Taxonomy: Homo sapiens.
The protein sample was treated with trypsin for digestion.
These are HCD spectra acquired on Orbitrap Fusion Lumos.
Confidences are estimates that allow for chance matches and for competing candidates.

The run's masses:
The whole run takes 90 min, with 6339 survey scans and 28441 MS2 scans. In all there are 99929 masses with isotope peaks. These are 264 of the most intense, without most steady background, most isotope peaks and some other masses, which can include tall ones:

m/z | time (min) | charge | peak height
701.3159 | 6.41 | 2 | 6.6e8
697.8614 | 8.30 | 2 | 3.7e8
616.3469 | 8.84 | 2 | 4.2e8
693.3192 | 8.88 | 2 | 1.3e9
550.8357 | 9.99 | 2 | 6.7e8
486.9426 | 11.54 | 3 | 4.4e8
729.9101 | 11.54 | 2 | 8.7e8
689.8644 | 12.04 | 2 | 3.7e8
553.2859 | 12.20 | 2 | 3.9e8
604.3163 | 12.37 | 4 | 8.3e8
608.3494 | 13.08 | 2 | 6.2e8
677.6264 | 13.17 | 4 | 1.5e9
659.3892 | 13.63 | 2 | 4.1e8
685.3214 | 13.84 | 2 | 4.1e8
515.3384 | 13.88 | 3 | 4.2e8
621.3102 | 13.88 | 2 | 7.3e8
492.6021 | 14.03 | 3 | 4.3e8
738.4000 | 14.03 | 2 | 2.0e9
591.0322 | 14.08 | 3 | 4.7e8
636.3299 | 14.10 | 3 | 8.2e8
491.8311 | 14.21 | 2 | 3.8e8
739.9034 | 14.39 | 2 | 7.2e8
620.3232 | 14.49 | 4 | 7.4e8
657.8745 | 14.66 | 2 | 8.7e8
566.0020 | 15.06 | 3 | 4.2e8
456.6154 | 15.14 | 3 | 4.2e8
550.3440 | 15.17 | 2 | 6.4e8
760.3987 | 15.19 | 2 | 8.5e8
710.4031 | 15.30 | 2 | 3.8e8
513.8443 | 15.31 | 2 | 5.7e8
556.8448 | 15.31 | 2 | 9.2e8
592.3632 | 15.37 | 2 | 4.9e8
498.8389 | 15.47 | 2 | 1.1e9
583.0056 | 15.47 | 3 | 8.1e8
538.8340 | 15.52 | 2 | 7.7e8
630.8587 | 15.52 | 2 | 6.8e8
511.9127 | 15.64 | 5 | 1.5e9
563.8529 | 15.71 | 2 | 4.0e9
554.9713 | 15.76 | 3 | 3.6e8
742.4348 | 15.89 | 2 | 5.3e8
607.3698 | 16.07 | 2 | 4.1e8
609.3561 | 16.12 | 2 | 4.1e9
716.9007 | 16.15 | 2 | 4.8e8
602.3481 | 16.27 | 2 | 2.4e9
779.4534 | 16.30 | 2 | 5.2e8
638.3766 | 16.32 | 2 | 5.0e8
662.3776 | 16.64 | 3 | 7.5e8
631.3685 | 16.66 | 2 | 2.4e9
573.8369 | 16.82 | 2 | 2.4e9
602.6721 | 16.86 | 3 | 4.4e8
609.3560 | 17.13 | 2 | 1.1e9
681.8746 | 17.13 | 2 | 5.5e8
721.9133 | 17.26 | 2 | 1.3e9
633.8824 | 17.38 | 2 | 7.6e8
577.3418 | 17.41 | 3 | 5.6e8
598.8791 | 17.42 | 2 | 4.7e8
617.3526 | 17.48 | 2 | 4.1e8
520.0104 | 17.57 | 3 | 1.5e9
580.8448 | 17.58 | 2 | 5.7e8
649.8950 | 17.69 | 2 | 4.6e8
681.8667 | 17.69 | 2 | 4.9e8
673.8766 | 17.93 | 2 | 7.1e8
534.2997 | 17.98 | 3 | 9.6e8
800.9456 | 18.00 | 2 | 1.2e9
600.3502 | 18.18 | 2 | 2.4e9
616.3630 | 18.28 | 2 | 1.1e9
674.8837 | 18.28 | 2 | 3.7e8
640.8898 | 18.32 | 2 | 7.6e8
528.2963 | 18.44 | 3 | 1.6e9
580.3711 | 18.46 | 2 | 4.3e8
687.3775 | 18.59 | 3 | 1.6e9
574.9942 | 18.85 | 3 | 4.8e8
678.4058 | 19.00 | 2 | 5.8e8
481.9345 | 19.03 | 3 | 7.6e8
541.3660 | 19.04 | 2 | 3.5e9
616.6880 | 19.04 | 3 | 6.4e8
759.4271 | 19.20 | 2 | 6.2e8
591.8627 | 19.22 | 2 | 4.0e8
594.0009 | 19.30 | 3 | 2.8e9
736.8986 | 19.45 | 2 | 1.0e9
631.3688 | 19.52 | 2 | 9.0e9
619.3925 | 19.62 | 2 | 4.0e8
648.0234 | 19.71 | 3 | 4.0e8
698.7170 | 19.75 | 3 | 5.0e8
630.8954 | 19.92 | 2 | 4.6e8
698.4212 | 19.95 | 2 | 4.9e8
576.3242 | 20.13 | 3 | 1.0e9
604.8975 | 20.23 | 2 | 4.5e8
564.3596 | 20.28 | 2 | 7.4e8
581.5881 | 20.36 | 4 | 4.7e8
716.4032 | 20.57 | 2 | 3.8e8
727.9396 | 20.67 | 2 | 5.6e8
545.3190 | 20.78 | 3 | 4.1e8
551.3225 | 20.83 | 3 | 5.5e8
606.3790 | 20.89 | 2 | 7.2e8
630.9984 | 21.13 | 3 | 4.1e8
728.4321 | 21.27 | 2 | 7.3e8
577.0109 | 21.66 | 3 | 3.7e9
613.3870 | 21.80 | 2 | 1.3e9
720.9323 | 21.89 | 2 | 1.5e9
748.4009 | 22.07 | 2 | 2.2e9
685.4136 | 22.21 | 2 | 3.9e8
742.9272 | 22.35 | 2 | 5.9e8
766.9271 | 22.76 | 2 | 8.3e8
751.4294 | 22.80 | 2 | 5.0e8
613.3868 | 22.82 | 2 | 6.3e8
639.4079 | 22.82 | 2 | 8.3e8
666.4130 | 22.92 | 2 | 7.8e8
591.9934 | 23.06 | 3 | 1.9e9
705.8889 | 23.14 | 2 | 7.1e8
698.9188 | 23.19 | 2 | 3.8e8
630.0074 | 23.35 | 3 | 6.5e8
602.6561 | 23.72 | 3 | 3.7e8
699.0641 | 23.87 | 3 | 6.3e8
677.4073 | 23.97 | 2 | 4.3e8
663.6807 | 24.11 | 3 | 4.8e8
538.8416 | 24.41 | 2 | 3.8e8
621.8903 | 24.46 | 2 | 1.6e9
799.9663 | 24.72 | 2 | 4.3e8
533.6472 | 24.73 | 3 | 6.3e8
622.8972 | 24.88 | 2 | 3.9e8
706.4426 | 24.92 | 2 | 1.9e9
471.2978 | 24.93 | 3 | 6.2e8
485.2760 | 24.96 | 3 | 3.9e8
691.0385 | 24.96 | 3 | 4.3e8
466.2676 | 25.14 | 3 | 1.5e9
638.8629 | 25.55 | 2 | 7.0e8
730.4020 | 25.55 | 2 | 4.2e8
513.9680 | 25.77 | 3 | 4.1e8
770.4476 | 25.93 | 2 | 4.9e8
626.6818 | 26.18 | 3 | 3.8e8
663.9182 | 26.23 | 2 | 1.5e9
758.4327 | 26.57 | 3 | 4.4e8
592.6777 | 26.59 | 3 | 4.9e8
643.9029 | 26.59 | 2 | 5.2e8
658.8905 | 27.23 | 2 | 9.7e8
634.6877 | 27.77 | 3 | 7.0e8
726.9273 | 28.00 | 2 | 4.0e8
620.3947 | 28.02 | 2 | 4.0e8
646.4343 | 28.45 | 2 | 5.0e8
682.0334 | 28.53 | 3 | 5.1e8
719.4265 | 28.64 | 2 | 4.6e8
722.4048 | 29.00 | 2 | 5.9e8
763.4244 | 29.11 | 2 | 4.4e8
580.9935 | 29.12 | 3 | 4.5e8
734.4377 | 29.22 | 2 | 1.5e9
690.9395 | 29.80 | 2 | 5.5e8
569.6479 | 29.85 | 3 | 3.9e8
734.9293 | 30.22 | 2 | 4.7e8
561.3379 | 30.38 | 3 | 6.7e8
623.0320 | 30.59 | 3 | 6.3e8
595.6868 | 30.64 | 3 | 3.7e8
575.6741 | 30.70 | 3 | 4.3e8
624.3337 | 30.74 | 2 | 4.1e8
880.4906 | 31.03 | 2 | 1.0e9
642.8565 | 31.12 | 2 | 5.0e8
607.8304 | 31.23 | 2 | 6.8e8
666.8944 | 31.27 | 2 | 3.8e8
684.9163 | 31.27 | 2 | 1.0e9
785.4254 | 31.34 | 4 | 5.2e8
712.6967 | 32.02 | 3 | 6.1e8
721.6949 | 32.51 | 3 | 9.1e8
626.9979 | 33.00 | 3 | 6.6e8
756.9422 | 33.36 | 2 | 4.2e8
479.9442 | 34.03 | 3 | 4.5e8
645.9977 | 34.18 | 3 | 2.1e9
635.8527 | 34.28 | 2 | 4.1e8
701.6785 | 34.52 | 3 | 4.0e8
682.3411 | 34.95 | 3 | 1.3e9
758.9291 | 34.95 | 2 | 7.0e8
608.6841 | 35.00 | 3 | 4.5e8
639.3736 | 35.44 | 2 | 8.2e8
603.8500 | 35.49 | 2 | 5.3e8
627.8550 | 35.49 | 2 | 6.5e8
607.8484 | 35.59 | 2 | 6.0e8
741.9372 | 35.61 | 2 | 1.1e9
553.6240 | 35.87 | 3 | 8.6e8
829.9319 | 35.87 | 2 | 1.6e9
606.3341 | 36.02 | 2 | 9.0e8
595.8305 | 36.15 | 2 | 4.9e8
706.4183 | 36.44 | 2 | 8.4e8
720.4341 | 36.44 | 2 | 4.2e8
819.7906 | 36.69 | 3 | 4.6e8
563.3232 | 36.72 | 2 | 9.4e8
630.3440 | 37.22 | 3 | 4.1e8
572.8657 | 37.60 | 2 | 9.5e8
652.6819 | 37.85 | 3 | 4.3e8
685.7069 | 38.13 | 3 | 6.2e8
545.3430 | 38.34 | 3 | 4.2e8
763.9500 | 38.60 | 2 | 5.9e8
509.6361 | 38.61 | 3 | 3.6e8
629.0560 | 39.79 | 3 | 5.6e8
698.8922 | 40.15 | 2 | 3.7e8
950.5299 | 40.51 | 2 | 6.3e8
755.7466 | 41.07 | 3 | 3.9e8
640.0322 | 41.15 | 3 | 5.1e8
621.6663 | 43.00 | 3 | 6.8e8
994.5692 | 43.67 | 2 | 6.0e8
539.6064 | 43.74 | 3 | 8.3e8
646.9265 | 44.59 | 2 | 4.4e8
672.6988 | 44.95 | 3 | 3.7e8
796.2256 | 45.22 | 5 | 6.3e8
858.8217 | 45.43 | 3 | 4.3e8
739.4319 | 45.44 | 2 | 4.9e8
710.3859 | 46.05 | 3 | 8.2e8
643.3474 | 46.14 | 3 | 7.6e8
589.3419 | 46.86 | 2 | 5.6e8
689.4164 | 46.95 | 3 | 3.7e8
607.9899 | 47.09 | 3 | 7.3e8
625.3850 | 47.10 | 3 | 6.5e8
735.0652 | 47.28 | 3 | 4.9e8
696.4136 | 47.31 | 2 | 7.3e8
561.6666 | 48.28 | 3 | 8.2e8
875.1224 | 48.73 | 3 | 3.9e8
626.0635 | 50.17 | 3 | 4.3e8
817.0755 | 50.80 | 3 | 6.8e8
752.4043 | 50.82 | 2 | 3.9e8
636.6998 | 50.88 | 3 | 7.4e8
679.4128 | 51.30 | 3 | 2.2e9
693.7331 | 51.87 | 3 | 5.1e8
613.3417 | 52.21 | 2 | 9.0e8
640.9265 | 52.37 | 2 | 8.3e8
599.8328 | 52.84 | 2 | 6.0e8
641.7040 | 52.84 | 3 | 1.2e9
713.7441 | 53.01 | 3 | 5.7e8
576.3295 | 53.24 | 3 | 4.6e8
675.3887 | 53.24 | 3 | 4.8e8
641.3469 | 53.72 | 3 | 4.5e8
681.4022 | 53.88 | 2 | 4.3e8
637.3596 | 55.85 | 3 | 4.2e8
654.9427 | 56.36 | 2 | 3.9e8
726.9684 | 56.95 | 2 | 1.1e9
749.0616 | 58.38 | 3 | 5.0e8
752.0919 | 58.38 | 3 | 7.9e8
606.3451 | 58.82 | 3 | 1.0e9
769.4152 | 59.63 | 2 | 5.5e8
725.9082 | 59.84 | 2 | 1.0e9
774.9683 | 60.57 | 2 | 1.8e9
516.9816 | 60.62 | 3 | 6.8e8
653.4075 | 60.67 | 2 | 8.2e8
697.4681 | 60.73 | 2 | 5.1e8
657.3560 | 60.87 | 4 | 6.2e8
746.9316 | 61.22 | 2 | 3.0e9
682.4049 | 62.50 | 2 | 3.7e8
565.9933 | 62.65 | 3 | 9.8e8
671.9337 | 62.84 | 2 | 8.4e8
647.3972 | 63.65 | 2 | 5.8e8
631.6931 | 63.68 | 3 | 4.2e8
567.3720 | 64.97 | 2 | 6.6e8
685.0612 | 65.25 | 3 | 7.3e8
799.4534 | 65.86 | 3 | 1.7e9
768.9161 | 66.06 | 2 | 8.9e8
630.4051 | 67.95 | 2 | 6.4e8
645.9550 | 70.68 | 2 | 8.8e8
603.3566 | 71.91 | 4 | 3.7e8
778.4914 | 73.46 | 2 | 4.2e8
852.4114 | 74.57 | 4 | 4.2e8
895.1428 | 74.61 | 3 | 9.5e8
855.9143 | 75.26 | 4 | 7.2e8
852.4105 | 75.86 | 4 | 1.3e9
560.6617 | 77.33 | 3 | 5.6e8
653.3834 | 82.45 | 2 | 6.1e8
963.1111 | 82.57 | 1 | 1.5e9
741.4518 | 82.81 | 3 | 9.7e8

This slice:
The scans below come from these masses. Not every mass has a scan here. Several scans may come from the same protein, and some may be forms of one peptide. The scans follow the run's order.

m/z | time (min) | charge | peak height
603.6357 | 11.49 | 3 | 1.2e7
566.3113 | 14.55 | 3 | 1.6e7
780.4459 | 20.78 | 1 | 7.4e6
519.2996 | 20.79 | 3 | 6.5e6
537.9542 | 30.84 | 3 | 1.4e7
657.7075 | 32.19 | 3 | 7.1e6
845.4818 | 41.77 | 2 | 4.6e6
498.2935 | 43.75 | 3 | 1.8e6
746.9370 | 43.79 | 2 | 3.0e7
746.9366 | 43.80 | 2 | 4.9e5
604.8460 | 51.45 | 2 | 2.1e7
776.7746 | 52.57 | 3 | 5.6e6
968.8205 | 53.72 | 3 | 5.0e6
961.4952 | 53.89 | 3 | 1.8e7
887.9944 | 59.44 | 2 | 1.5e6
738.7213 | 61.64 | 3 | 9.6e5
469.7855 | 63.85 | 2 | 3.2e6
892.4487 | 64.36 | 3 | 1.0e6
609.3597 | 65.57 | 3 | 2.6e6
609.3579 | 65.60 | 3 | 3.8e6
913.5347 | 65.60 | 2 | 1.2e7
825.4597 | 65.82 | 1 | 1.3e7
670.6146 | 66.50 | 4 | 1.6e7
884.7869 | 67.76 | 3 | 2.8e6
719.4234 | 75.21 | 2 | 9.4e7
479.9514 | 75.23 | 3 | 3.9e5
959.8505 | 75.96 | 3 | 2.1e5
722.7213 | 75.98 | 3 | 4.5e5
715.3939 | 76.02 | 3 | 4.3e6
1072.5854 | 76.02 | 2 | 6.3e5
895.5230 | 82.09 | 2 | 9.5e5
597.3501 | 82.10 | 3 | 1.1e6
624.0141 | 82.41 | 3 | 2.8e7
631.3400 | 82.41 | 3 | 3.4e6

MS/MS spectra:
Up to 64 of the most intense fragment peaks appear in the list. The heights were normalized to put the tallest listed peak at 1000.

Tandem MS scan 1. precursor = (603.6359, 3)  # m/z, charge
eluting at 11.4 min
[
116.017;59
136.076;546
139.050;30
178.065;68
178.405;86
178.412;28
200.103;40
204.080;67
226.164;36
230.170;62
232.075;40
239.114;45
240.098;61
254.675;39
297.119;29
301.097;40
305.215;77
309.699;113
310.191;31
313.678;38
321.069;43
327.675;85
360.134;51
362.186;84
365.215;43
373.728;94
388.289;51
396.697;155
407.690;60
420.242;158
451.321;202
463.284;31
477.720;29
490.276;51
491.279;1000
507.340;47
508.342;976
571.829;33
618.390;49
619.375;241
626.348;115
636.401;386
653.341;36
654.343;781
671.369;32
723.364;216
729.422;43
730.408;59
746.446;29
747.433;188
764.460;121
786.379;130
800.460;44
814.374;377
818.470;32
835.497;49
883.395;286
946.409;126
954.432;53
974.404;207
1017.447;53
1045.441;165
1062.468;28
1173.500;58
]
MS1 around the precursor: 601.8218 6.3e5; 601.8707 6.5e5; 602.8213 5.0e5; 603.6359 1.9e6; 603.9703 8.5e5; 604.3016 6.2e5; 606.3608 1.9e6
Peptide call: [+304.2071]-DAYC[+57.0215]C[+57.0215]AQQGK[+304.2071] (99%)
Annotated peaks: {"136.08": "imm(Y)", "200.10": "internal AQ", "204.08": "internal C[+57.0215]A-CO", "226.16": "y1++", "232.08": "internal C[+57.0215]A", "254.68": "y2++", "305.22": "whole tag", "310.19": "y3-NH3++", "321.07": "internal C[+57.0215]C[+57.0215]", "360.13": "internal C[+57.0215]AQ", "420.24": "b1", "451.32": "y1", "463.28": "a2", "491.28": "b2", "508.34": "y2", "618.39": "y3-H2O", "619.38": "y3-NH3", "626.35": "a3", "636.40": "y3", "654.34": "b3", "746.45": "y4-H2O", "747.43": "y4-NH3", "764.46": "y4", "786.38": "a4", "814.37": "b4", "818.47": "y5-NH3", "835.50": "y5", "946.41": "a5", "974.40": "b5", "1017.45": "a6", "1045.44": "b6", "1173.50": "b7"}

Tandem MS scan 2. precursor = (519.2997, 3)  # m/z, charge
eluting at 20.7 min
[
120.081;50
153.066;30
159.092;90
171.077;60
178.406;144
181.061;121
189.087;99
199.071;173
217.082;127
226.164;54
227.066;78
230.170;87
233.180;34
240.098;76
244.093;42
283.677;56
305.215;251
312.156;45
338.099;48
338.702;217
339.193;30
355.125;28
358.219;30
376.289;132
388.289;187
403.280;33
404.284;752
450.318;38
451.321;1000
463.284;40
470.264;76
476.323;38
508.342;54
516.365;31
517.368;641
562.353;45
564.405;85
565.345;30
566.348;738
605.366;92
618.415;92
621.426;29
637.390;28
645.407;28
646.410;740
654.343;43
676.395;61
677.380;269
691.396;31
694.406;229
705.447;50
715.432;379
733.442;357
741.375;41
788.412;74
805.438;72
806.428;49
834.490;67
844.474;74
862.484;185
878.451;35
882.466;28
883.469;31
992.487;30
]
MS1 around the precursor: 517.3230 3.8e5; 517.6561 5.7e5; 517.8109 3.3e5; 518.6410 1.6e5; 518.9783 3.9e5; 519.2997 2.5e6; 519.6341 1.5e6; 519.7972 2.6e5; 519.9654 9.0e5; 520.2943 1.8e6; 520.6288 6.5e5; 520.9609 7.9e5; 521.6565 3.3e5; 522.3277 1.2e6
Peptide call: [+304.2071]-VLESEQDK[+304.2071] (99%)
Annotated peaks: {"189.09": "internal ES-CO", "199.07": "internal ES-H2O", "217.08": "internal ES", "226.16": "y1++", "244.09": "internal QD", "283.68": "y2++", "305.22": "whole tag", "338.70": "y3-H2O++", "339.19": "y3-NH3++", "376.29": "a1", "404.28": "b1", "451.32": "y1", "517.37": "b2", "566.35": "y2", "618.42": "a3", "646.41": "b3", "676.40": "y3-H2O", "677.38": "y3-NH3", "694.41": "y3", "705.45": "a4", "715.43": "b4-H2O", "733.44": "b4", "805.44": "y4-H2O", "806.43": "y4-NH3", "834.49": "a5", "844.47": "b5-H2O", "862.48": "b5"}

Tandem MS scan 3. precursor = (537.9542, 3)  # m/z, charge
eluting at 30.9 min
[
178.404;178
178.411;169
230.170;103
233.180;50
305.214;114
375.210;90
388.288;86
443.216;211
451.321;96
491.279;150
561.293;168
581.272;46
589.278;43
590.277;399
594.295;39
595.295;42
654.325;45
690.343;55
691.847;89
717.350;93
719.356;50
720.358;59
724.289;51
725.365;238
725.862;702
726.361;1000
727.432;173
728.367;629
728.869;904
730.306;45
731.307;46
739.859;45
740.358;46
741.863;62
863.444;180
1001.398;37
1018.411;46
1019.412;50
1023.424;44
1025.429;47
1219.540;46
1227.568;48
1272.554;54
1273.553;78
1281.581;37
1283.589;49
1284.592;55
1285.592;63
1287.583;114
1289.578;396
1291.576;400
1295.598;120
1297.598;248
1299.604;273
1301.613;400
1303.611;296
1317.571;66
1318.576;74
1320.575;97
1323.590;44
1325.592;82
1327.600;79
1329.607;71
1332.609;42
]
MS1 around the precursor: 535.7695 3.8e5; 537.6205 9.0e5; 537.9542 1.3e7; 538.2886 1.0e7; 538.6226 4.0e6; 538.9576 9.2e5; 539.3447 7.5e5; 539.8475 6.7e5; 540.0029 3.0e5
Peptide call: no peptide assigned

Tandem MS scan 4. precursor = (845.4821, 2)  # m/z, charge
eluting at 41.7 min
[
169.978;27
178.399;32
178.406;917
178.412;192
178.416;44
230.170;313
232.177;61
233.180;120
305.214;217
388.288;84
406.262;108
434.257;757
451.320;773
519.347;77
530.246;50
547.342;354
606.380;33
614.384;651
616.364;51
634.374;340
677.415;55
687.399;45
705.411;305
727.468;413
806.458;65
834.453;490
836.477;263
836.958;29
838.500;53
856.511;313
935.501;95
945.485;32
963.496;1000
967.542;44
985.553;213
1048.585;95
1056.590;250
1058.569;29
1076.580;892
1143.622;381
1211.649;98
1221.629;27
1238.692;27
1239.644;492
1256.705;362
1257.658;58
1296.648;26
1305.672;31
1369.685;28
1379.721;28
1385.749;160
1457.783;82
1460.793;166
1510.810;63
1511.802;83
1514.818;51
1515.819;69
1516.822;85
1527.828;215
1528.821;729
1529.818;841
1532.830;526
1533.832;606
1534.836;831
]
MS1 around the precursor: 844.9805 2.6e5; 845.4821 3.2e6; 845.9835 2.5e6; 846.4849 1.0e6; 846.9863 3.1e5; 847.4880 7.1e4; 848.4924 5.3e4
Peptide call: [+304.2071]-ELSAEELYK[+304.2071] (99%)
Annotated peaks: {"305.21": "whole tag", "406.26": "a1", "434.26": "b1", "451.32": "y1", "519.35": "a2", "547.34": "b2", "606.38": "a3", "614.38": "y2", "616.36": "b3-H2O", "634.37": "b3", "677.42": "a4", "687.40": "b4-H2O", "705.41": "b4", "727.47": "y3", "806.46": "a5", "834.45": "b5", "836.48": "precursor-H2O++", "838.50": "y4-H2O", "856.51": "y4", "935.50": "a6", "945.49": "b6-H2O", "963.50": "b6", "967.54": "y5-H2O", "985.55": "y5", "1048.59": "a7", "1056.59": "y6", "1058.57": "b7-H2O", "1076.58": "b7", "1143.62": "y7", "1211.65": "a8", "1221.63": "b8-H2O", "1238.69": "y8-H2O", "1239.64": "b8", "1256.71": "y8"}

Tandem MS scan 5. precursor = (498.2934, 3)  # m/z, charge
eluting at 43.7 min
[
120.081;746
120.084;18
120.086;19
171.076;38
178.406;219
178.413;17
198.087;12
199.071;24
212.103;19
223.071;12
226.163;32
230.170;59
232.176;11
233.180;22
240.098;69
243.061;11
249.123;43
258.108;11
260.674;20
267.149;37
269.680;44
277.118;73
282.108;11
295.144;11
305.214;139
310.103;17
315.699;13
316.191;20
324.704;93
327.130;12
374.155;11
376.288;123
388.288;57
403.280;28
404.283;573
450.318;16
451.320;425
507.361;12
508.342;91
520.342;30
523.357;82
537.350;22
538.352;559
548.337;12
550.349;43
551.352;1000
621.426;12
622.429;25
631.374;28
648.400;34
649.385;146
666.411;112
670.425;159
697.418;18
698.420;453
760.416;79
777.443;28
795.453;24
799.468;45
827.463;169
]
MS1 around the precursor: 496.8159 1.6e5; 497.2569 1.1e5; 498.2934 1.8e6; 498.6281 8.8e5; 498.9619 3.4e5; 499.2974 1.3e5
Peptide call: [+304.2071]-VFFEQSK[+304.2071] (99%)
Annotated peaks: {"120.08": "imm(F)", "226.16": "y1++", "240.10": "internal EQ-H2O", "249.12": "internal FE-CO", "258.11": "internal EQ", "260.67": "y2-H2O++", "267.15": "internal FF-CO", "269.68": "y2++", "277.12": "internal FE", "295.14": "internal FF", "305.21": "whole tag", "324.70": "y3-H2O++", "376.29": "a1", "404.28": "b1", "451.32": "y1", "520.34": "y2-H2O", "523.36": "a2", "538.35": "y2", "551.35": "b2", "648.40": "y3-H2O", "649.39": "y3-NH3", "666.41": "y3", "670.43": "a3", "698.42": "b3", "777.44": "y4-H2O", "795.45": "y4", "799.47": "a4", "827.46": "b4"}

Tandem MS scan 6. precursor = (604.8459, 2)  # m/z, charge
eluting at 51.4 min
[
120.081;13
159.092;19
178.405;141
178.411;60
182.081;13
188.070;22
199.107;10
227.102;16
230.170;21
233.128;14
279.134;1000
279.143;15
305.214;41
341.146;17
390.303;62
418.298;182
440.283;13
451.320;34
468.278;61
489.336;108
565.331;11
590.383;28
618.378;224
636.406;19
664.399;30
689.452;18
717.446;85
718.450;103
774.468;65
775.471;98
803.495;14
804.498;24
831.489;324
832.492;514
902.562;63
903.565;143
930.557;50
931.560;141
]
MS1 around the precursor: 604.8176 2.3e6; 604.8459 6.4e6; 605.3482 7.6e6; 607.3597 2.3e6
Peptide call: [+304.2071]-IAEVGGVPY (99%)
Annotated peaks: {"182.08": "y1", "279.13": "y2", "305.21": "whole tag", "390.30": "a1", "418.30": "b1", "489.34": "b2", "590.38": "a3", "618.38": "b3", "689.45": "a4", "717.45": "b4", "774.47": "b5", "803.50": "a6", "831.49": "b6", "902.56": "a7", "930.56": "b7"}

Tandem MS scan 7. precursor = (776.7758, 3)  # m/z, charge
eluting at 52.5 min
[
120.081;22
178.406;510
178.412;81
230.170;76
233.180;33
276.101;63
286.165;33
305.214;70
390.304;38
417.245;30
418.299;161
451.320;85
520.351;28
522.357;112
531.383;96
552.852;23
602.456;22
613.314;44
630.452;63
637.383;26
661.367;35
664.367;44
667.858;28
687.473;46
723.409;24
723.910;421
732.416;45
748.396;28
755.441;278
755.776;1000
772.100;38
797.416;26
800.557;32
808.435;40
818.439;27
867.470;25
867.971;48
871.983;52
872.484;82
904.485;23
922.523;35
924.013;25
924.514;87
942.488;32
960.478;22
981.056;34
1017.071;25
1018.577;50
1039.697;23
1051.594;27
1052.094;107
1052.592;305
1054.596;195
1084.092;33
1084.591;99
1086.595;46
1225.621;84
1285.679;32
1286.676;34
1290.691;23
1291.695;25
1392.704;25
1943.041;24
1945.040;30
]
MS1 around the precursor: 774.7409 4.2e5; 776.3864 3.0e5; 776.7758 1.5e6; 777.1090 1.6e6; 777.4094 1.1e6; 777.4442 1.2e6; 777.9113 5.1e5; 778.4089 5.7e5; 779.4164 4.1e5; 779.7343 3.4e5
Peptide call: [+304.2071]-LIVGLM[+15.9949]RPPAYC[+57.0215]DAK[+304.2071] (99%)
Annotated peaks: {"305.21": "whole tag", "390.30": "a1", "418.30": "b1", "451.32": "y1", "522.36": "y2", "531.38": "b2", "602.46": "a3", "613.31": "y8++", "630.45": "b3", "637.38": "y3", "687.47": "b4", "755.44": "precursor-CH4SO+++", "797.42": "y4", "800.56": "b5", "960.48": "y5", "1039.70": "b7-CH4SO", "1225.62": "y8"}

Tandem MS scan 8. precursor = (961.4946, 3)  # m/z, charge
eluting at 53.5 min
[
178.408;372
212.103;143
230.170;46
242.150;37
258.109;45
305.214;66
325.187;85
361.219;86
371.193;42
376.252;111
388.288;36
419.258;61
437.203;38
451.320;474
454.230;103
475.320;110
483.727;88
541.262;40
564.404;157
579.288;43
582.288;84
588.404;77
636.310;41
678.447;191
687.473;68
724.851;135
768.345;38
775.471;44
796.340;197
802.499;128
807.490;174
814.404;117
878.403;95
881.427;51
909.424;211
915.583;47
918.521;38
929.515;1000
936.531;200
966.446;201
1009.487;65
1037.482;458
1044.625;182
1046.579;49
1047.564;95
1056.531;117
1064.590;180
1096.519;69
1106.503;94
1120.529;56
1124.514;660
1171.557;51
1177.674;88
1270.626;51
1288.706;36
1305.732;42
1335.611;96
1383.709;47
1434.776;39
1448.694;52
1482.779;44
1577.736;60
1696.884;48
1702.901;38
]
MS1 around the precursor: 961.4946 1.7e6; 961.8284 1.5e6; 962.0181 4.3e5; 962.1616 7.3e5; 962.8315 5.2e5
Peptide call: [+304.2071]-NC[+57.0215]GC[+57.0215]LGASPNLEQLQEENLK[+304.2071] (99%)
Annotated peaks: {"212.10": "internal PN", "242.15": "internal QL", "258.11": "internal EQ", "305.21": "whole tag", "325.19": "internal PNL", "371.19": "internal LEQ", "419.26": "b1", "451.32": "y1", "454.23": "internal PNLE", "564.40": "y2", "579.29": "b2", "582.29": "internal PNLEQ", "636.31": "b3", "678.45": "y3", "768.35": "a4", "796.34": "b4", "807.49": "y4", "881.43": "a5", "909.42": "b5", "918.52": "y5-H2O", "936.53": "y5", "966.45": "b6", "1009.49": "a7", "1037.48": "b7", "1046.58": "y6-H2O", "1047.56": "y6-NH3", "1064.59": "y6", "1096.52": "a8", "1106.50": "b8-H2O", "1124.51": "b8", "1177.67": "y7", "1288.71": "y8-NH3", "1305.73": "y8", "1335.61": "b10", "1434.78": "y9", "1448.69": "b11", "1577.74": "b12"}
Apparently also in the isolation window: [+304.2071]-AVLVDLEPGTM[+15.9949]DSVR [z=2] - y3 361.22, b2 475.32, b3 588.40, b4 687.47, b5 802.50, y8 878.40, b6 915.58, b7 1044.63, y10 1120.53

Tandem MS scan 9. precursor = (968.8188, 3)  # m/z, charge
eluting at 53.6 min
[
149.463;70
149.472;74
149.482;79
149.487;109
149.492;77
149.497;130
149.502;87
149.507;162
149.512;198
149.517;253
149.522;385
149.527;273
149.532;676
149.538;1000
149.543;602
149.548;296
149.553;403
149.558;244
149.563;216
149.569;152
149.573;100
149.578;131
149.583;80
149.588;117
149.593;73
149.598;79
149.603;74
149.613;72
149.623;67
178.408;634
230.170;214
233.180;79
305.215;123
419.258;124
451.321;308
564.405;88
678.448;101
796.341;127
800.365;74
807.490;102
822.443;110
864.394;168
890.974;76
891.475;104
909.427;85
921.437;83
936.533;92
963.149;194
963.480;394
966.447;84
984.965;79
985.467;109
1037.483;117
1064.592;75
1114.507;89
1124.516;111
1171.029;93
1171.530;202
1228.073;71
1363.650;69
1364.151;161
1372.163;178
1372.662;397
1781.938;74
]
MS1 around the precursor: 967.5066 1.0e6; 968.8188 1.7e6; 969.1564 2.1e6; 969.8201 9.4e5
Peptide call: [+304.2071]-NC[+57.0215]GC[+57.0215]LGASPNLEQLQEENLK[+304.2071] and a sodium ion in place of a proton (+21.982 Da), position not fixed by the fragments (40%); or anything else (60%)
Annotated peaks: {"305.22": "whole tag", "419.26": "b1", "451.32": "y1", "564.41": "y2", "678.45": "y3", "796.34": "b4", "807.49": "y4", "890.97": "y12++", "891.48": "y12++ iso1", "909.43": "b5", "936.53": "y5", "963.15": "precursor-NH3+++", "963.48": "precursor-NH3+++ iso1", "966.45": "b6", "1037.48": "b7", "1064.59": "y6", "1124.52": "b8"}

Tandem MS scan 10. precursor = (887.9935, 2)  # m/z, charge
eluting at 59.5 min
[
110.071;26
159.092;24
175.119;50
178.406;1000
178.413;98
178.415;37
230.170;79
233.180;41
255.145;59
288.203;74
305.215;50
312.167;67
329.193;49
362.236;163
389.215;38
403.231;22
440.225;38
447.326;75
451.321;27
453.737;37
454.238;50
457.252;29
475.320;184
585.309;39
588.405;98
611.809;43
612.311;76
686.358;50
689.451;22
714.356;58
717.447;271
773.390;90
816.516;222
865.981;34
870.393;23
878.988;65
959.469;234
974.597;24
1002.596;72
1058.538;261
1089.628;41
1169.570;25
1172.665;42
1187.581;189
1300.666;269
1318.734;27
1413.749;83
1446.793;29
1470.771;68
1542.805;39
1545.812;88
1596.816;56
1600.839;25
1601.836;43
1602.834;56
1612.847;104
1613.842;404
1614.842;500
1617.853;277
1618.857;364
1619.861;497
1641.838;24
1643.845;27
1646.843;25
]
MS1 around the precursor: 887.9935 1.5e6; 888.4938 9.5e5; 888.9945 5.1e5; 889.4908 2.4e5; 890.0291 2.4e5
Peptide call: [+304.2071]-GILEVWSTQQGPR (99%)
Annotated peaks: {"159.09": "imm(W)", "175.12": "y1", "255.15": "y2-NH3", "305.22": "whole tag", "312.17": "y3-NH3", "329.19": "y3", "362.24": "b1", "440.23": "y4-NH3", "447.33": "a2", "457.25": "y4", "475.32": "b2", "585.31": "y5", "588.41": "b3", "686.36": "y6", "689.45": "a4", "717.45": "b4", "773.39": "y7", "816.52": "b5", "878.99": "precursor-H2O++", "959.47": "y8", "974.60": "a6", "1002.60": "b6", "1058.54": "y9", "1089.63": "b7", "1169.57": "y10-H2O", "1172.67": "b8-H2O", "1187.58": "y10", "1300.67": "y11", "1318.73": "b9", "1413.75": "y12", "1446.79": "b10"}

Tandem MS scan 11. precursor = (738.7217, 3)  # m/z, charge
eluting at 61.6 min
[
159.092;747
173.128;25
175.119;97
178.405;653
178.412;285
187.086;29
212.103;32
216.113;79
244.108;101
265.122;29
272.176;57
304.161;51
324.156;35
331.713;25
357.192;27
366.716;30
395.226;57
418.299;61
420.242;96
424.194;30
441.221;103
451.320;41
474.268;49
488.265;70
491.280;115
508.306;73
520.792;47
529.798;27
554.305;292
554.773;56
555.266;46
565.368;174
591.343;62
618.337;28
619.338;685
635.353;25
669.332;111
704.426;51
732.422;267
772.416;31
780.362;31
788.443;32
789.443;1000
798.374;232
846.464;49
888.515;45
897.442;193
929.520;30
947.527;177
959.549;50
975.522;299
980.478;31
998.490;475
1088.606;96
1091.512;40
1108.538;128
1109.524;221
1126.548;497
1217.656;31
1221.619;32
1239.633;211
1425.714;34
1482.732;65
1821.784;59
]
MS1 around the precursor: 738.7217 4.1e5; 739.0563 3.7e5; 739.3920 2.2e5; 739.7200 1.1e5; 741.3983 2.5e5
Peptide call: [+304.2071]-DAQIGWIQTVEDLHER (99%)
Annotated peaks: {"159.09": "imm(W)", "175.12": "y1", "216.11": "internal GW-CO", "244.11": "internal GW", "304.16": "y2", "357.19": "internal IGW", "420.24": "b1", "424.19": "y3-NH3", "441.22": "y3", "491.28": "b2", "554.31": "y4", "554.77": "y9-H2O++", "555.27": "y9-NH3++", "591.34": "a3", "619.34": "b3", "669.33": "y5", "704.43": "a4", "732.42": "b4", "772.42": "b5-NH3", "780.36": "y6-H2O", "789.44": "b5", "798.37": "y6", "897.44": "y7", "947.53": "a6", "975.52": "b6", "980.48": "y8-H2O", "998.49": "y8", "1088.61": "b7", "1108.54": "y9-H2O", "1109.52": "y9-NH3", "1126.55": "y9", "1221.62": "y10-H2O", "1239.63": "y10", "1425.71": "y11", "1482.73": "y12"}

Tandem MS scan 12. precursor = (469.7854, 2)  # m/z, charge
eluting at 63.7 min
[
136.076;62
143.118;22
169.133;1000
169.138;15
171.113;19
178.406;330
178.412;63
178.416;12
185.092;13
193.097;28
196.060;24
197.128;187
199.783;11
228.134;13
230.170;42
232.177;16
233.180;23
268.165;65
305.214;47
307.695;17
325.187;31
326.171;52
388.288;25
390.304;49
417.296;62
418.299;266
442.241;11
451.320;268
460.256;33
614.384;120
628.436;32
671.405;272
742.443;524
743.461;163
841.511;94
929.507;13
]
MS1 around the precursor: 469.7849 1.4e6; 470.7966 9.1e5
Peptide call: unknown

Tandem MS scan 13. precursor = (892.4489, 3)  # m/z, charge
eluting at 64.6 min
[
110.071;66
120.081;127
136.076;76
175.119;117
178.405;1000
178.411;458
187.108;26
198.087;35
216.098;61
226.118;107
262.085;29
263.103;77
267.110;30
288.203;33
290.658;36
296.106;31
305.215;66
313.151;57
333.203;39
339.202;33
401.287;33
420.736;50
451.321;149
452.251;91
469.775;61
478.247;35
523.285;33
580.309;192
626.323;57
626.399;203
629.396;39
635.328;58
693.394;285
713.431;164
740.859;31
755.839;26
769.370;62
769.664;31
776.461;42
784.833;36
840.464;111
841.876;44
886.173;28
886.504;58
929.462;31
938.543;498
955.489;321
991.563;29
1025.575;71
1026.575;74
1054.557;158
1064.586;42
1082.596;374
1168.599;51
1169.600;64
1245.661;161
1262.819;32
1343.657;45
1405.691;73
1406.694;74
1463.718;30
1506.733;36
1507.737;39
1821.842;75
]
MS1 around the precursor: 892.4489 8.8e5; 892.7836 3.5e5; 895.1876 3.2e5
Peptide call: [+304.2071]-M[+15.9949]AGIFDVNTC[+57.0215]YGSPQSPQLIR isolated at M+1 (99%)
Annotated peaks: {"120.08": "imm(F)", "136.08": "imm(Y)", "175.12": "y1", "198.09": "internal NT-H2O", "216.10": "internal NT", "226.12": "internal PQ", "262.09": "internal TC[+57.0215]", "263.10": "internal FD", "288.20": "y2", "305.22": "whole tag", "313.15": "internal SPQ", "339.20": "internal PQL", "401.29": "y3", "452.25": "b1", "469.78": "y8++", "523.29": "b2", "580.31": "b3", "626.40": "y5", "629.40": "b4-CH4SO", "693.39": "b4", "713.43": "y6", "776.46": "b5-CH4SO", "840.46": "b5", "938.54": "y8", "955.49": "b6", "1025.58": "y9", "1026.58": "y9 iso1", "1054.56": "b7", "1064.59": "y10-H2O", "1082.60": "y10", "1168.60": "b8", "1169.60": "b8 iso1", "1245.66": "y11", "1405.69": "y12", "1406.69": "y12 iso1", "1506.73": "y13", "1507.74": "y13 iso1"}

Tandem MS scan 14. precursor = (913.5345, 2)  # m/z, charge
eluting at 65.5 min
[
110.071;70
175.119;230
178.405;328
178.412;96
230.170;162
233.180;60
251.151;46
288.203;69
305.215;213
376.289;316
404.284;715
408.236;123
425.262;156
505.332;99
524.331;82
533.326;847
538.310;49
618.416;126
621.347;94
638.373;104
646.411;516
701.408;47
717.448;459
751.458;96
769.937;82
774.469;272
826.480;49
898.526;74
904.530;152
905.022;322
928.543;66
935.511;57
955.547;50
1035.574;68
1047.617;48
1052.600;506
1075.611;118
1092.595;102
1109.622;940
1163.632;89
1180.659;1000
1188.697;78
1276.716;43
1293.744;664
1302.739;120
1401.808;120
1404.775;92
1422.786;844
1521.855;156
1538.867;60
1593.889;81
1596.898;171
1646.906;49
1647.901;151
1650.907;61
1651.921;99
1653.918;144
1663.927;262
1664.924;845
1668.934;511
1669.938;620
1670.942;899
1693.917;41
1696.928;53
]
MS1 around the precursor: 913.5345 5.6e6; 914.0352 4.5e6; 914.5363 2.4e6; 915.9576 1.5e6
Peptide call: [+304.2071]-VEIAGPGFINVHLR (99%)
Annotated peaks: {"110.07": "imm(H)", "175.12": "y1", "251.15": "internal HL", "288.20": "y2", "305.22": "whole tag", "376.29": "a1", "404.28": "b1", "408.24": "y3-NH3", "425.26": "y3", "505.33": "a2", "524.33": "y4", "533.33": "b2", "618.42": "a3", "621.35": "y5-NH3", "638.37": "y5", "646.41": "b3", "717.45": "b4", "751.46": "y6", "769.94": "b12++", "774.47": "b5", "826.48": "b13++", "898.53": "y7", "904.53": "precursor-H2O++", "905.02": "precursor-NH3++", "928.54": "b7", "955.55": "y8", "1035.57": "y9-NH3", "1047.62": "a8", "1052.60": "y9", "1075.61": "b8", "1092.60": "y10-NH3", "1109.62": "y10", "1163.63": "y11-NH3", "1180.66": "y11", "1188.70": "b9", "1276.72": "y12-NH3", "1293.74": "y12", "1302.74": "b10", "1401.81": "b11", "1404.78": "y13-H2O", "1422.79": "y13", "1538.87": "b12"}

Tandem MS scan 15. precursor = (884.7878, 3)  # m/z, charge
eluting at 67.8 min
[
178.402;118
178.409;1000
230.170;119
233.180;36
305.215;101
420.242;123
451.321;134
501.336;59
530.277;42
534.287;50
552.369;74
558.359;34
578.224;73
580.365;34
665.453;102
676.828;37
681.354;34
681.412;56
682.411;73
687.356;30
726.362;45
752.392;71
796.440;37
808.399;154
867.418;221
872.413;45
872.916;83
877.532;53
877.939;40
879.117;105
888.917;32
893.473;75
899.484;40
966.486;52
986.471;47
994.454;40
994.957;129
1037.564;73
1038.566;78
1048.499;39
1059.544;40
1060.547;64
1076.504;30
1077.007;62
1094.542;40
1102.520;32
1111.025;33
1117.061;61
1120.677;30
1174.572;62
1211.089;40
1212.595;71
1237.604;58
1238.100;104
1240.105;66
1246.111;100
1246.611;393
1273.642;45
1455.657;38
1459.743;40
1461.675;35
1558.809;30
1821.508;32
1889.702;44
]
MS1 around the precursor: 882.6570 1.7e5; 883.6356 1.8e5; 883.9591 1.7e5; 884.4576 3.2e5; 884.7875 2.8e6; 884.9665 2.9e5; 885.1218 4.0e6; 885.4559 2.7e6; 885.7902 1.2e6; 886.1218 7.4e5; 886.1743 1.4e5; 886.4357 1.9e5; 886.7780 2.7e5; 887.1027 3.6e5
Peptide call: [+304.2071]-DNFADVQVSVVDC[+57.0215]PDLTK[+304.2071] + a sodium ion in place of a proton (+21.982 Da) (site open) (90%)
Annotated peaks: {"305.22": "whole tag", "420.24": "b1", "451.32": "y1", "534.29": "b2", "552.37": "y2", "665.45": "y3", "681.35": "b3", "752.39": "b4", "867.42": "b5", "877.53": "y5", "879.12": "precursor-NH3+++", "893.47": "y13++", "966.49": "b6", "1037.56": "y6", "1038.57": "y6 iso1", "1094.54": "b7", "1117.06": "y17++", "1174.57": "y7", "1273.64": "y8", "1459.74": "y10", "1558.81": "y11"}

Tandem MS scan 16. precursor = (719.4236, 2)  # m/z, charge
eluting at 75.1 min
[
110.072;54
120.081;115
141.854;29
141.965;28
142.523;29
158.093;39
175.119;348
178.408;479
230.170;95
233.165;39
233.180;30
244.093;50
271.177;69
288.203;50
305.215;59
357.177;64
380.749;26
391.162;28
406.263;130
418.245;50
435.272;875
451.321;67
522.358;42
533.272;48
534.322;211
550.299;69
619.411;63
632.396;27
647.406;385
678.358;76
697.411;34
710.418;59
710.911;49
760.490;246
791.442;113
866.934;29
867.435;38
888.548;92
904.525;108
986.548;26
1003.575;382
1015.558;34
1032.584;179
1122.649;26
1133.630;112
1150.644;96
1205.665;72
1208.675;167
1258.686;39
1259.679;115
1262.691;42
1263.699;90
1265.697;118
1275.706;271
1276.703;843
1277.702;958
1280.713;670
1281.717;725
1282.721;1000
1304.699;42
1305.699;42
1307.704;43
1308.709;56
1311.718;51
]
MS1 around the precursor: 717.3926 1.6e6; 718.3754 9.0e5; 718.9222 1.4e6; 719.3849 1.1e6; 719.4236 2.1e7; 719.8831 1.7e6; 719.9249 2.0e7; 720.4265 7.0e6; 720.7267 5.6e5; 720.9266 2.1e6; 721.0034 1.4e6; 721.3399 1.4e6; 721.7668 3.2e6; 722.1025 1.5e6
Peptide call: [+304.2071]-TQIIQDFLR (99%)
Annotated peaks: {"120.08": "imm(F)", "158.09": "y1-NH3", "175.12": "y1", "271.18": "y2-NH3", "288.20": "y2", "305.22": "whole tag", "357.18": "internal IQD", "391.16": "internal QDF", "406.26": "b1", "418.25": "y3-NH3", "435.27": "y3", "533.27": "y4-NH3", "534.32": "b2", "550.30": "y4", "619.41": "a3", "647.41": "b3", "678.36": "y5", "710.42": "precursor-H2O++", "710.91": "precursor-NH3++", "760.49": "b4", "791.44": "y6", "888.55": "b5", "904.53": "y7", "986.55": "b6-NH3", "1003.58": "b6", "1015.56": "y8-NH3", "1032.58": "y8", "1122.65": "a7", "1150.64": "b7"}

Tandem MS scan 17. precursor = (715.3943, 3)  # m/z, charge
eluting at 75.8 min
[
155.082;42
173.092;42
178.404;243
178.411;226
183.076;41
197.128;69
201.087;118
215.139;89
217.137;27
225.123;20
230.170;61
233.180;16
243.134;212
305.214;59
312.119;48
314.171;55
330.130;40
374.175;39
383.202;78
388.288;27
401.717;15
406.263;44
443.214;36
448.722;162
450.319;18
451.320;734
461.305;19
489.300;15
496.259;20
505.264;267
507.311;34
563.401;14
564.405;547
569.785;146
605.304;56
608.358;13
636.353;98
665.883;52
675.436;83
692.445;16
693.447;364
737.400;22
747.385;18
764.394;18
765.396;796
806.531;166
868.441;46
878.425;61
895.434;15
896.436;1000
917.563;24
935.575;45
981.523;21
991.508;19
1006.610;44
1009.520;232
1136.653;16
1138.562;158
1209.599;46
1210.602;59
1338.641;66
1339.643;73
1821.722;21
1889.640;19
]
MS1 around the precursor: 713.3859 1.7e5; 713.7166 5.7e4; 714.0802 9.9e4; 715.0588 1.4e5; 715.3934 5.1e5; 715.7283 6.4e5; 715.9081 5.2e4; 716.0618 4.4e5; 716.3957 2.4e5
Peptide call: [+304.2071]-TTEEMLEAELELK[+304.2071] (99%)
Annotated peaks: {"173.09": "internal EA-CO", "183.08": "internal EA-H2O", "201.09": "internal EA", "215.14": "internal LE-CO", "225.12": "internal LE-H2O", "243.13": "internal LE", "305.21": "whole tag", "312.12": "internal EAE-H2O", "314.17": "internal LEA", "330.13": "internal EAE", "374.18": "internal EML", "406.26": "b1", "443.21": "internal LEAE", "451.32": "y1", "489.30": "b2-H2O", "507.31": "b2", "564.41": "y2", "608.36": "a3", "636.35": "b3", "675.44": "y3-H2O", "693.45": "y3", "737.40": "a4", "747.39": "b4-H2O", "765.40": "b4", "806.53": "y4", "868.44": "a5", "878.43": "b5-H2O", "896.44": "b5", "917.56": "y5-H2O", "935.58": "y5", "981.52": "a6", "991.51": "b6-H2O", "1006.61": "y6", "1009.52": "b6", "1138.56": "b7", "1209.60": "b8", "1210.60": "b8 iso1", "1338.64": "b9", "1339.64": "b9 iso1"}

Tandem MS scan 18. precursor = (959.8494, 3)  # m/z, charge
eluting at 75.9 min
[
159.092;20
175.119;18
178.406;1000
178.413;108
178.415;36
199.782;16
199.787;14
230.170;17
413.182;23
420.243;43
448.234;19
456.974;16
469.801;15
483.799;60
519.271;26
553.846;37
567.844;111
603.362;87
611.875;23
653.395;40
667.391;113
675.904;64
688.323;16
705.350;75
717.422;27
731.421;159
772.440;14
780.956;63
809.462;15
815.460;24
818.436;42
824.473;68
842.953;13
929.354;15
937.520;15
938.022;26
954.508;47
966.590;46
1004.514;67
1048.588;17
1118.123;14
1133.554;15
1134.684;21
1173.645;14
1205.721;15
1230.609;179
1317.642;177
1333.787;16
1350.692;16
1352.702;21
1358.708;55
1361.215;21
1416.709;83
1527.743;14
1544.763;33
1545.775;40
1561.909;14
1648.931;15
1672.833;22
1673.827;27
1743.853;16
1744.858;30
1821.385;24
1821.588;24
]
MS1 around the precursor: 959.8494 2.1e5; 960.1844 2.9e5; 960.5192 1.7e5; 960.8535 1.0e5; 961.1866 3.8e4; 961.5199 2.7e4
Peptide call: [+304.2071]-DK[+304.2071]NPAAQQVSPEWIWAC[+57.0215]IR (99%)
Annotated peaks: {"159.09": "imm(W)", "175.12": "y1", "413.18": "internal PEW", "420.24": "b1", "448.23": "y3", "483.80": "b3++", "519.27": "y4", "567.84": "b5++", "603.36": "b6++", "667.39": "b7++", "688.32": "y5-NH3", "705.35": "y5", "731.42": "b8++", "772.44": "b9-NH3++", "780.96": "b9++", "815.46": "b10-H2O++", "818.44": "y6", "824.47": "b10++", "937.52": "b12++", "938.02": "b12++ iso1", "966.59": "b3", "1004.51": "y7", "1133.55": "y8", "1134.68": "b5", "1205.72": "b6", "1230.61": "y9", "1317.64": "y10", "1333.79": "b7", "1416.71": "y11", "1527.74": "y12-NH3", "1544.76": "y12", "1545.78": "y12 iso1", "1672.83": "y13", "1673.83": "y13 iso1", "1743.85": "y14", "1744.86": "y14 iso1"}

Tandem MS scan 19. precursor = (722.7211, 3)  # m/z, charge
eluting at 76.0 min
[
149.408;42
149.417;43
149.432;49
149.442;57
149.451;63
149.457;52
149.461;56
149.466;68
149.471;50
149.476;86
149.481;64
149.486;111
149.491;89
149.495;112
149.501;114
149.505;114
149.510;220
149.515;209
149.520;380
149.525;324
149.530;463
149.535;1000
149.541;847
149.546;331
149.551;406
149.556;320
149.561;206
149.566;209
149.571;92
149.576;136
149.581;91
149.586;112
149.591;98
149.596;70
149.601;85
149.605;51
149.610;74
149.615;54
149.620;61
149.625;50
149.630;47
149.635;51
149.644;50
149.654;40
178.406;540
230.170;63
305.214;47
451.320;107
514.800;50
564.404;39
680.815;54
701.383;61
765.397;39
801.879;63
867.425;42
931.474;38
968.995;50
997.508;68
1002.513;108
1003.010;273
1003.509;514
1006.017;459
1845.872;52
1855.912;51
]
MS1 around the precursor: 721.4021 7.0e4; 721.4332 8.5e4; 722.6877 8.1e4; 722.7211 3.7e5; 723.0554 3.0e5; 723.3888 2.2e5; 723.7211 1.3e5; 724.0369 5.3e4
Peptide call: none found

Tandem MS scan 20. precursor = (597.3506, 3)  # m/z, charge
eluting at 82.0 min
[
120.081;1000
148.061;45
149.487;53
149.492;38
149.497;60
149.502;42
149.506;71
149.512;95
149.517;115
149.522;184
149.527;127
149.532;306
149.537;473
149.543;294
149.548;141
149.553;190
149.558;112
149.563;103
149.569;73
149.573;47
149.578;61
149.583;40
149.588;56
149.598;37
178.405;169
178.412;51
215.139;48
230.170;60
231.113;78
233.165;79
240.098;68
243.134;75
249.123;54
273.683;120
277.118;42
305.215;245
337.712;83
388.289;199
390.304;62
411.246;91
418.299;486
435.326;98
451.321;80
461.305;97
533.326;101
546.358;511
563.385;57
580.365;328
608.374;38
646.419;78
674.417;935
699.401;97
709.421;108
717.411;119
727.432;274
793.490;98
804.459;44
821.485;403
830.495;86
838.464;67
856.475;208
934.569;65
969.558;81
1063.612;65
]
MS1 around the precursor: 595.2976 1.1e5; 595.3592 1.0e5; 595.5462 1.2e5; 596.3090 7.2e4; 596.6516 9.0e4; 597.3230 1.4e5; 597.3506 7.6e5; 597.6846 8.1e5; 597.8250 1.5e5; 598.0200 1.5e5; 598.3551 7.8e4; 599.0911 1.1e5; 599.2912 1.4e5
Peptide call: [+304.2071]-LQQFLEFK[+304.2071]E (99%)
Annotated peaks: {"120.08": "imm(F)", "148.06": "y1", "215.14": "internal LE-CO", "243.13": "internal LE", "249.12": "internal EF-CO", "277.12": "internal EF", "305.22": "whole tag", "390.30": "a1", "418.30": "b1", "546.36": "b2", "580.37": "y2", "646.42": "a3", "674.42": "b3", "709.42": "y3-H2O", "727.43": "y3", "793.49": "a4", "804.46": "b4-NH3", "821.49": "b4", "838.46": "y4-H2O", "856.48": "y4", "934.57": "b5", "969.56": "y5", "1063.61": "b6"}

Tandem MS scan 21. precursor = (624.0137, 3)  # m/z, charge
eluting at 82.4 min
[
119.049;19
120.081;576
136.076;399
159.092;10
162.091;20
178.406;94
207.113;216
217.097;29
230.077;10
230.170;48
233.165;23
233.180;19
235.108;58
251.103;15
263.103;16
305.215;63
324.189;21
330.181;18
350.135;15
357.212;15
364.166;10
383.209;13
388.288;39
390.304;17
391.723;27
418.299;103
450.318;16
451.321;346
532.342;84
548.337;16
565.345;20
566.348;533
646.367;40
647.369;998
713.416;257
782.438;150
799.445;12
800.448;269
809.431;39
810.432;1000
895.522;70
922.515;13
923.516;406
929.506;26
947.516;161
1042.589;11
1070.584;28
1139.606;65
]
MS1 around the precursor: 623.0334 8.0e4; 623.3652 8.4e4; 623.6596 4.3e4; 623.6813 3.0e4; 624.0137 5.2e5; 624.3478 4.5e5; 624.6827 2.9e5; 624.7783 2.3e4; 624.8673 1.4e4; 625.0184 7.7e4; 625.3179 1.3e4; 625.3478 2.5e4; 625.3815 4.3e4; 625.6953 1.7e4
Peptide call: [+304.2071]-LNDYIFSFDK[+304.2071] (99%)
Annotated peaks: {"120.08": "imm(F)", "136.08": "imm(Y)", "207.11": "internal FS-CO", "217.10": "internal FS-H2O", "230.08": "internal ND", "235.11": "internal FS", "263.10": "internal FD", "305.22": "whole tag", "350.14": "internal SFD", "357.21": "y3++", "390.30": "a1", "391.72": "y4-H2O++", "418.30": "b1", "451.32": "y1", "532.34": "b2", "548.34": "y2-H2O", "566.35": "y2", "647.37": "b3", "713.42": "y3", "782.44": "y4-H2O", "800.45": "y4", "810.43": "b4", "895.52": "a5", "923.52": "b5", "929.51": "y5-H2O", "947.52": "y5", "1042.59": "y6-H2O", "1070.58": "b6", "1139.61": "b7-H2O"}

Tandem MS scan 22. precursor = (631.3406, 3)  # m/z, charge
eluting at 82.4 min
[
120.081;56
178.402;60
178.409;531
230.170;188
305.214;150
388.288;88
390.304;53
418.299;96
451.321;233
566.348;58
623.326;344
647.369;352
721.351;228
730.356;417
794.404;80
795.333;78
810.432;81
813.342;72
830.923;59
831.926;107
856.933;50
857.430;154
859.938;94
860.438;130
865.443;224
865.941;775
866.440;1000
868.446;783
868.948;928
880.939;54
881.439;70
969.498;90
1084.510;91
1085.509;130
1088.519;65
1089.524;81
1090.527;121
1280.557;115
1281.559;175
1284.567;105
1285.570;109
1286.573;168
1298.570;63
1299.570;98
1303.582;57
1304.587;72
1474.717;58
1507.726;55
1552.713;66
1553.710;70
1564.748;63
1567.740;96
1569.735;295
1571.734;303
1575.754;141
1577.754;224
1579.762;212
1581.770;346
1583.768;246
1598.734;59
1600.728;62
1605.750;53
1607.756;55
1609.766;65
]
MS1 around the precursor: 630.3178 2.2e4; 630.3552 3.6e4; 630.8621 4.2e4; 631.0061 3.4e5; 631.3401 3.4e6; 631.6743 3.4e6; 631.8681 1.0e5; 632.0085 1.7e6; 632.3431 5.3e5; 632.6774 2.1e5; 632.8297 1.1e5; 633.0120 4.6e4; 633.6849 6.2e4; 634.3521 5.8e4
Peptide call: [+304.2071]-LNDYIFSFDK[+304.2071] + a sodium ion in place of a proton (+21.982 Da) (site open) (40%); or anything else (60%)
Annotated peaks: {"120.08": "imm(F)", "305.21": "whole tag", "390.30": "a1", "418.30": "b1", "451.32": "y1", "623.33": "y7++", "647.37": "b3", "810.43": "b4", "969.50": "y5", "1474.72": "y9"}

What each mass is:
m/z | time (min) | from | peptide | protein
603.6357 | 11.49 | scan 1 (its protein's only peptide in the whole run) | [+304.2071]-DAYC[+57.0215]C[+57.0215]AQQGK[+304.2071] | POLE4 (rests on one peptide)
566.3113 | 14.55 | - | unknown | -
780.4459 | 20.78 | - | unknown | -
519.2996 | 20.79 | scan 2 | [+304.2071]-VLESEQDK[+304.2071] | EIF4G3
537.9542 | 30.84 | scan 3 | unknown | -
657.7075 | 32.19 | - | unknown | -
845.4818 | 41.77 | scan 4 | [+304.2071]-ELSAEELYK[+304.2071] | EIF4G3
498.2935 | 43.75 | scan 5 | [+304.2071]-VFFEQSK[+304.2071] | LIG3
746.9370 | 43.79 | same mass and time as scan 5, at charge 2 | [+304.2071]-VFFEQSK[+304.2071] | LIG3
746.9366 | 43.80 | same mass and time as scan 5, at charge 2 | [+304.2071]-VFFEQSK[+304.2071] | LIG3
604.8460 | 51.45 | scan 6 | [+304.2071]-IAEVGGVPY | C11orf54
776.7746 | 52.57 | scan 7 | [+304.2071]-LIVGLM[+15.9949]RPPAYC[+57.0215]DAK[+304.2071] | ANXA6
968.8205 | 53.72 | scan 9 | [+304.2071]-NC[+57.0215]GC[+57.0215]LGASPNLEQLQEENLK[+304.2071] with a sodium ion in place of a proton (+21.982 Da); the site is not settled (only a guess) | RARS1, if the peptide is right
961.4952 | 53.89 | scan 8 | [+304.2071]-NC[+57.0215]GC[+57.0215]LGASPNLEQLQEENLK[+304.2071] | RARS1
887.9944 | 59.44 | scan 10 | [+304.2071]-GILEVWSTQQGPR | RAB3GAP2
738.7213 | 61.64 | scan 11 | [+304.2071]-DAQIGWIQTVEDLHER | RAB3GAP2
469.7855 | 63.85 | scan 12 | unknown | -
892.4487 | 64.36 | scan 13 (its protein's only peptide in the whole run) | [+304.2071]-M[+15.9949]AGIFDVNTC[+57.0215]YGSPQSPQLIR isolated at M+1 | NDC1 (rests on one peptide)
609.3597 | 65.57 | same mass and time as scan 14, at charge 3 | [+304.2071]-VEIAGPGFINVHLR | RARS1
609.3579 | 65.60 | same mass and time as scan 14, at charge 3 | [+304.2071]-VEIAGPGFINVHLR | RARS1
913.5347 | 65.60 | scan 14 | [+304.2071]-VEIAGPGFINVHLR | RARS1
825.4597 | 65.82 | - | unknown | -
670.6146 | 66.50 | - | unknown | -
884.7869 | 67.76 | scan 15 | [+304.2071]-DNFADVQVSVVDC[+57.0215]PDLTK[+304.2071] and a sodium ion in place of a proton (+21.982 Da), position not fixed by the fragments | C11orf54
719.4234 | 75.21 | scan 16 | [+304.2071]-TQIIQDFLR | LIG3
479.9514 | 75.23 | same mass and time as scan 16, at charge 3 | [+304.2071]-TQIIQDFLR | LIG3
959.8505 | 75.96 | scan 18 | [+304.2071]-DK[+304.2071]NPAAQQVSPEWIWAC[+57.0215]IR | LIG3
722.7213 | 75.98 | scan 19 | unknown | -
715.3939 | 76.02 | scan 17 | [+304.2071]-TTEEMLEAELELK[+304.2071] | EIF4G3
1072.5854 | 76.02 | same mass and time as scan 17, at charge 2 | [+304.2071]-TTEEMLEAELELK[+304.2071] | EIF4G3
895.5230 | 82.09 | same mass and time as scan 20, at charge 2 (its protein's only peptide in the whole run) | [+304.2071]-LQQFLEFK[+304.2071]E | NDC1 (rests on one peptide)
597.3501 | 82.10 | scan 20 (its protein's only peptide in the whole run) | [+304.2071]-LQQFLEFK[+304.2071]E | NDC1 (rests on one peptide)
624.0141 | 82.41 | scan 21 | [+304.2071]-LNDYIFSFDK[+304.2071] | RARS1
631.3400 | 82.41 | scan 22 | [+304.2071]-LNDYIFSFDK[+304.2071], carrying a sodium ion in place of a proton (+21.982 Da) at an undetermined site (only a guess) | RARS1, if the peptide is right

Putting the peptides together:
- Scans 2, 4 and 17: 3 peptides of Eukaryotic translation initiation factor 4 gamma 3 (EIF4G3, O43432). These scans cover residues 518-530, 540-547 and 1420-1428 of its 1585 residues.
- Scans 5, 16 and 18: 3 peptides of DNA ligase 3 (LIG3, P49916). These scans cover residues 283-291, 356-362 and 983-1001 of its 1009 residues.
- Scans 6 and 15: 2 peptides of Ester hydrolase C11orf54 (C11orf54, Q9H0W9). These scans cover residues 26-43 and 59-67 of its 315 residues.
- Scans 8, 14 and 21: 3 peptides of Arginine--tRNA ligase, cytoplasmic (RARS1, P54136). These scans cover residues 31-50, 154-167 and 513-522 of its 660 residues. Scans 9 and 22 may belong here too.
- Scans 10 and 11: 2 peptides of Rab3 GTPase-activating protein non-catalytic subunit (RAB3GAP2, Q9H2M9). These scans cover residues 427-442 and 473-485 of its 1393 residues.
- Scans 13 and 20: 2 peptides of Nucleoporin NDC1 (NDC1, Q9BTX1). These scans cover residues 459-479 and 666-674 of its 674 residues.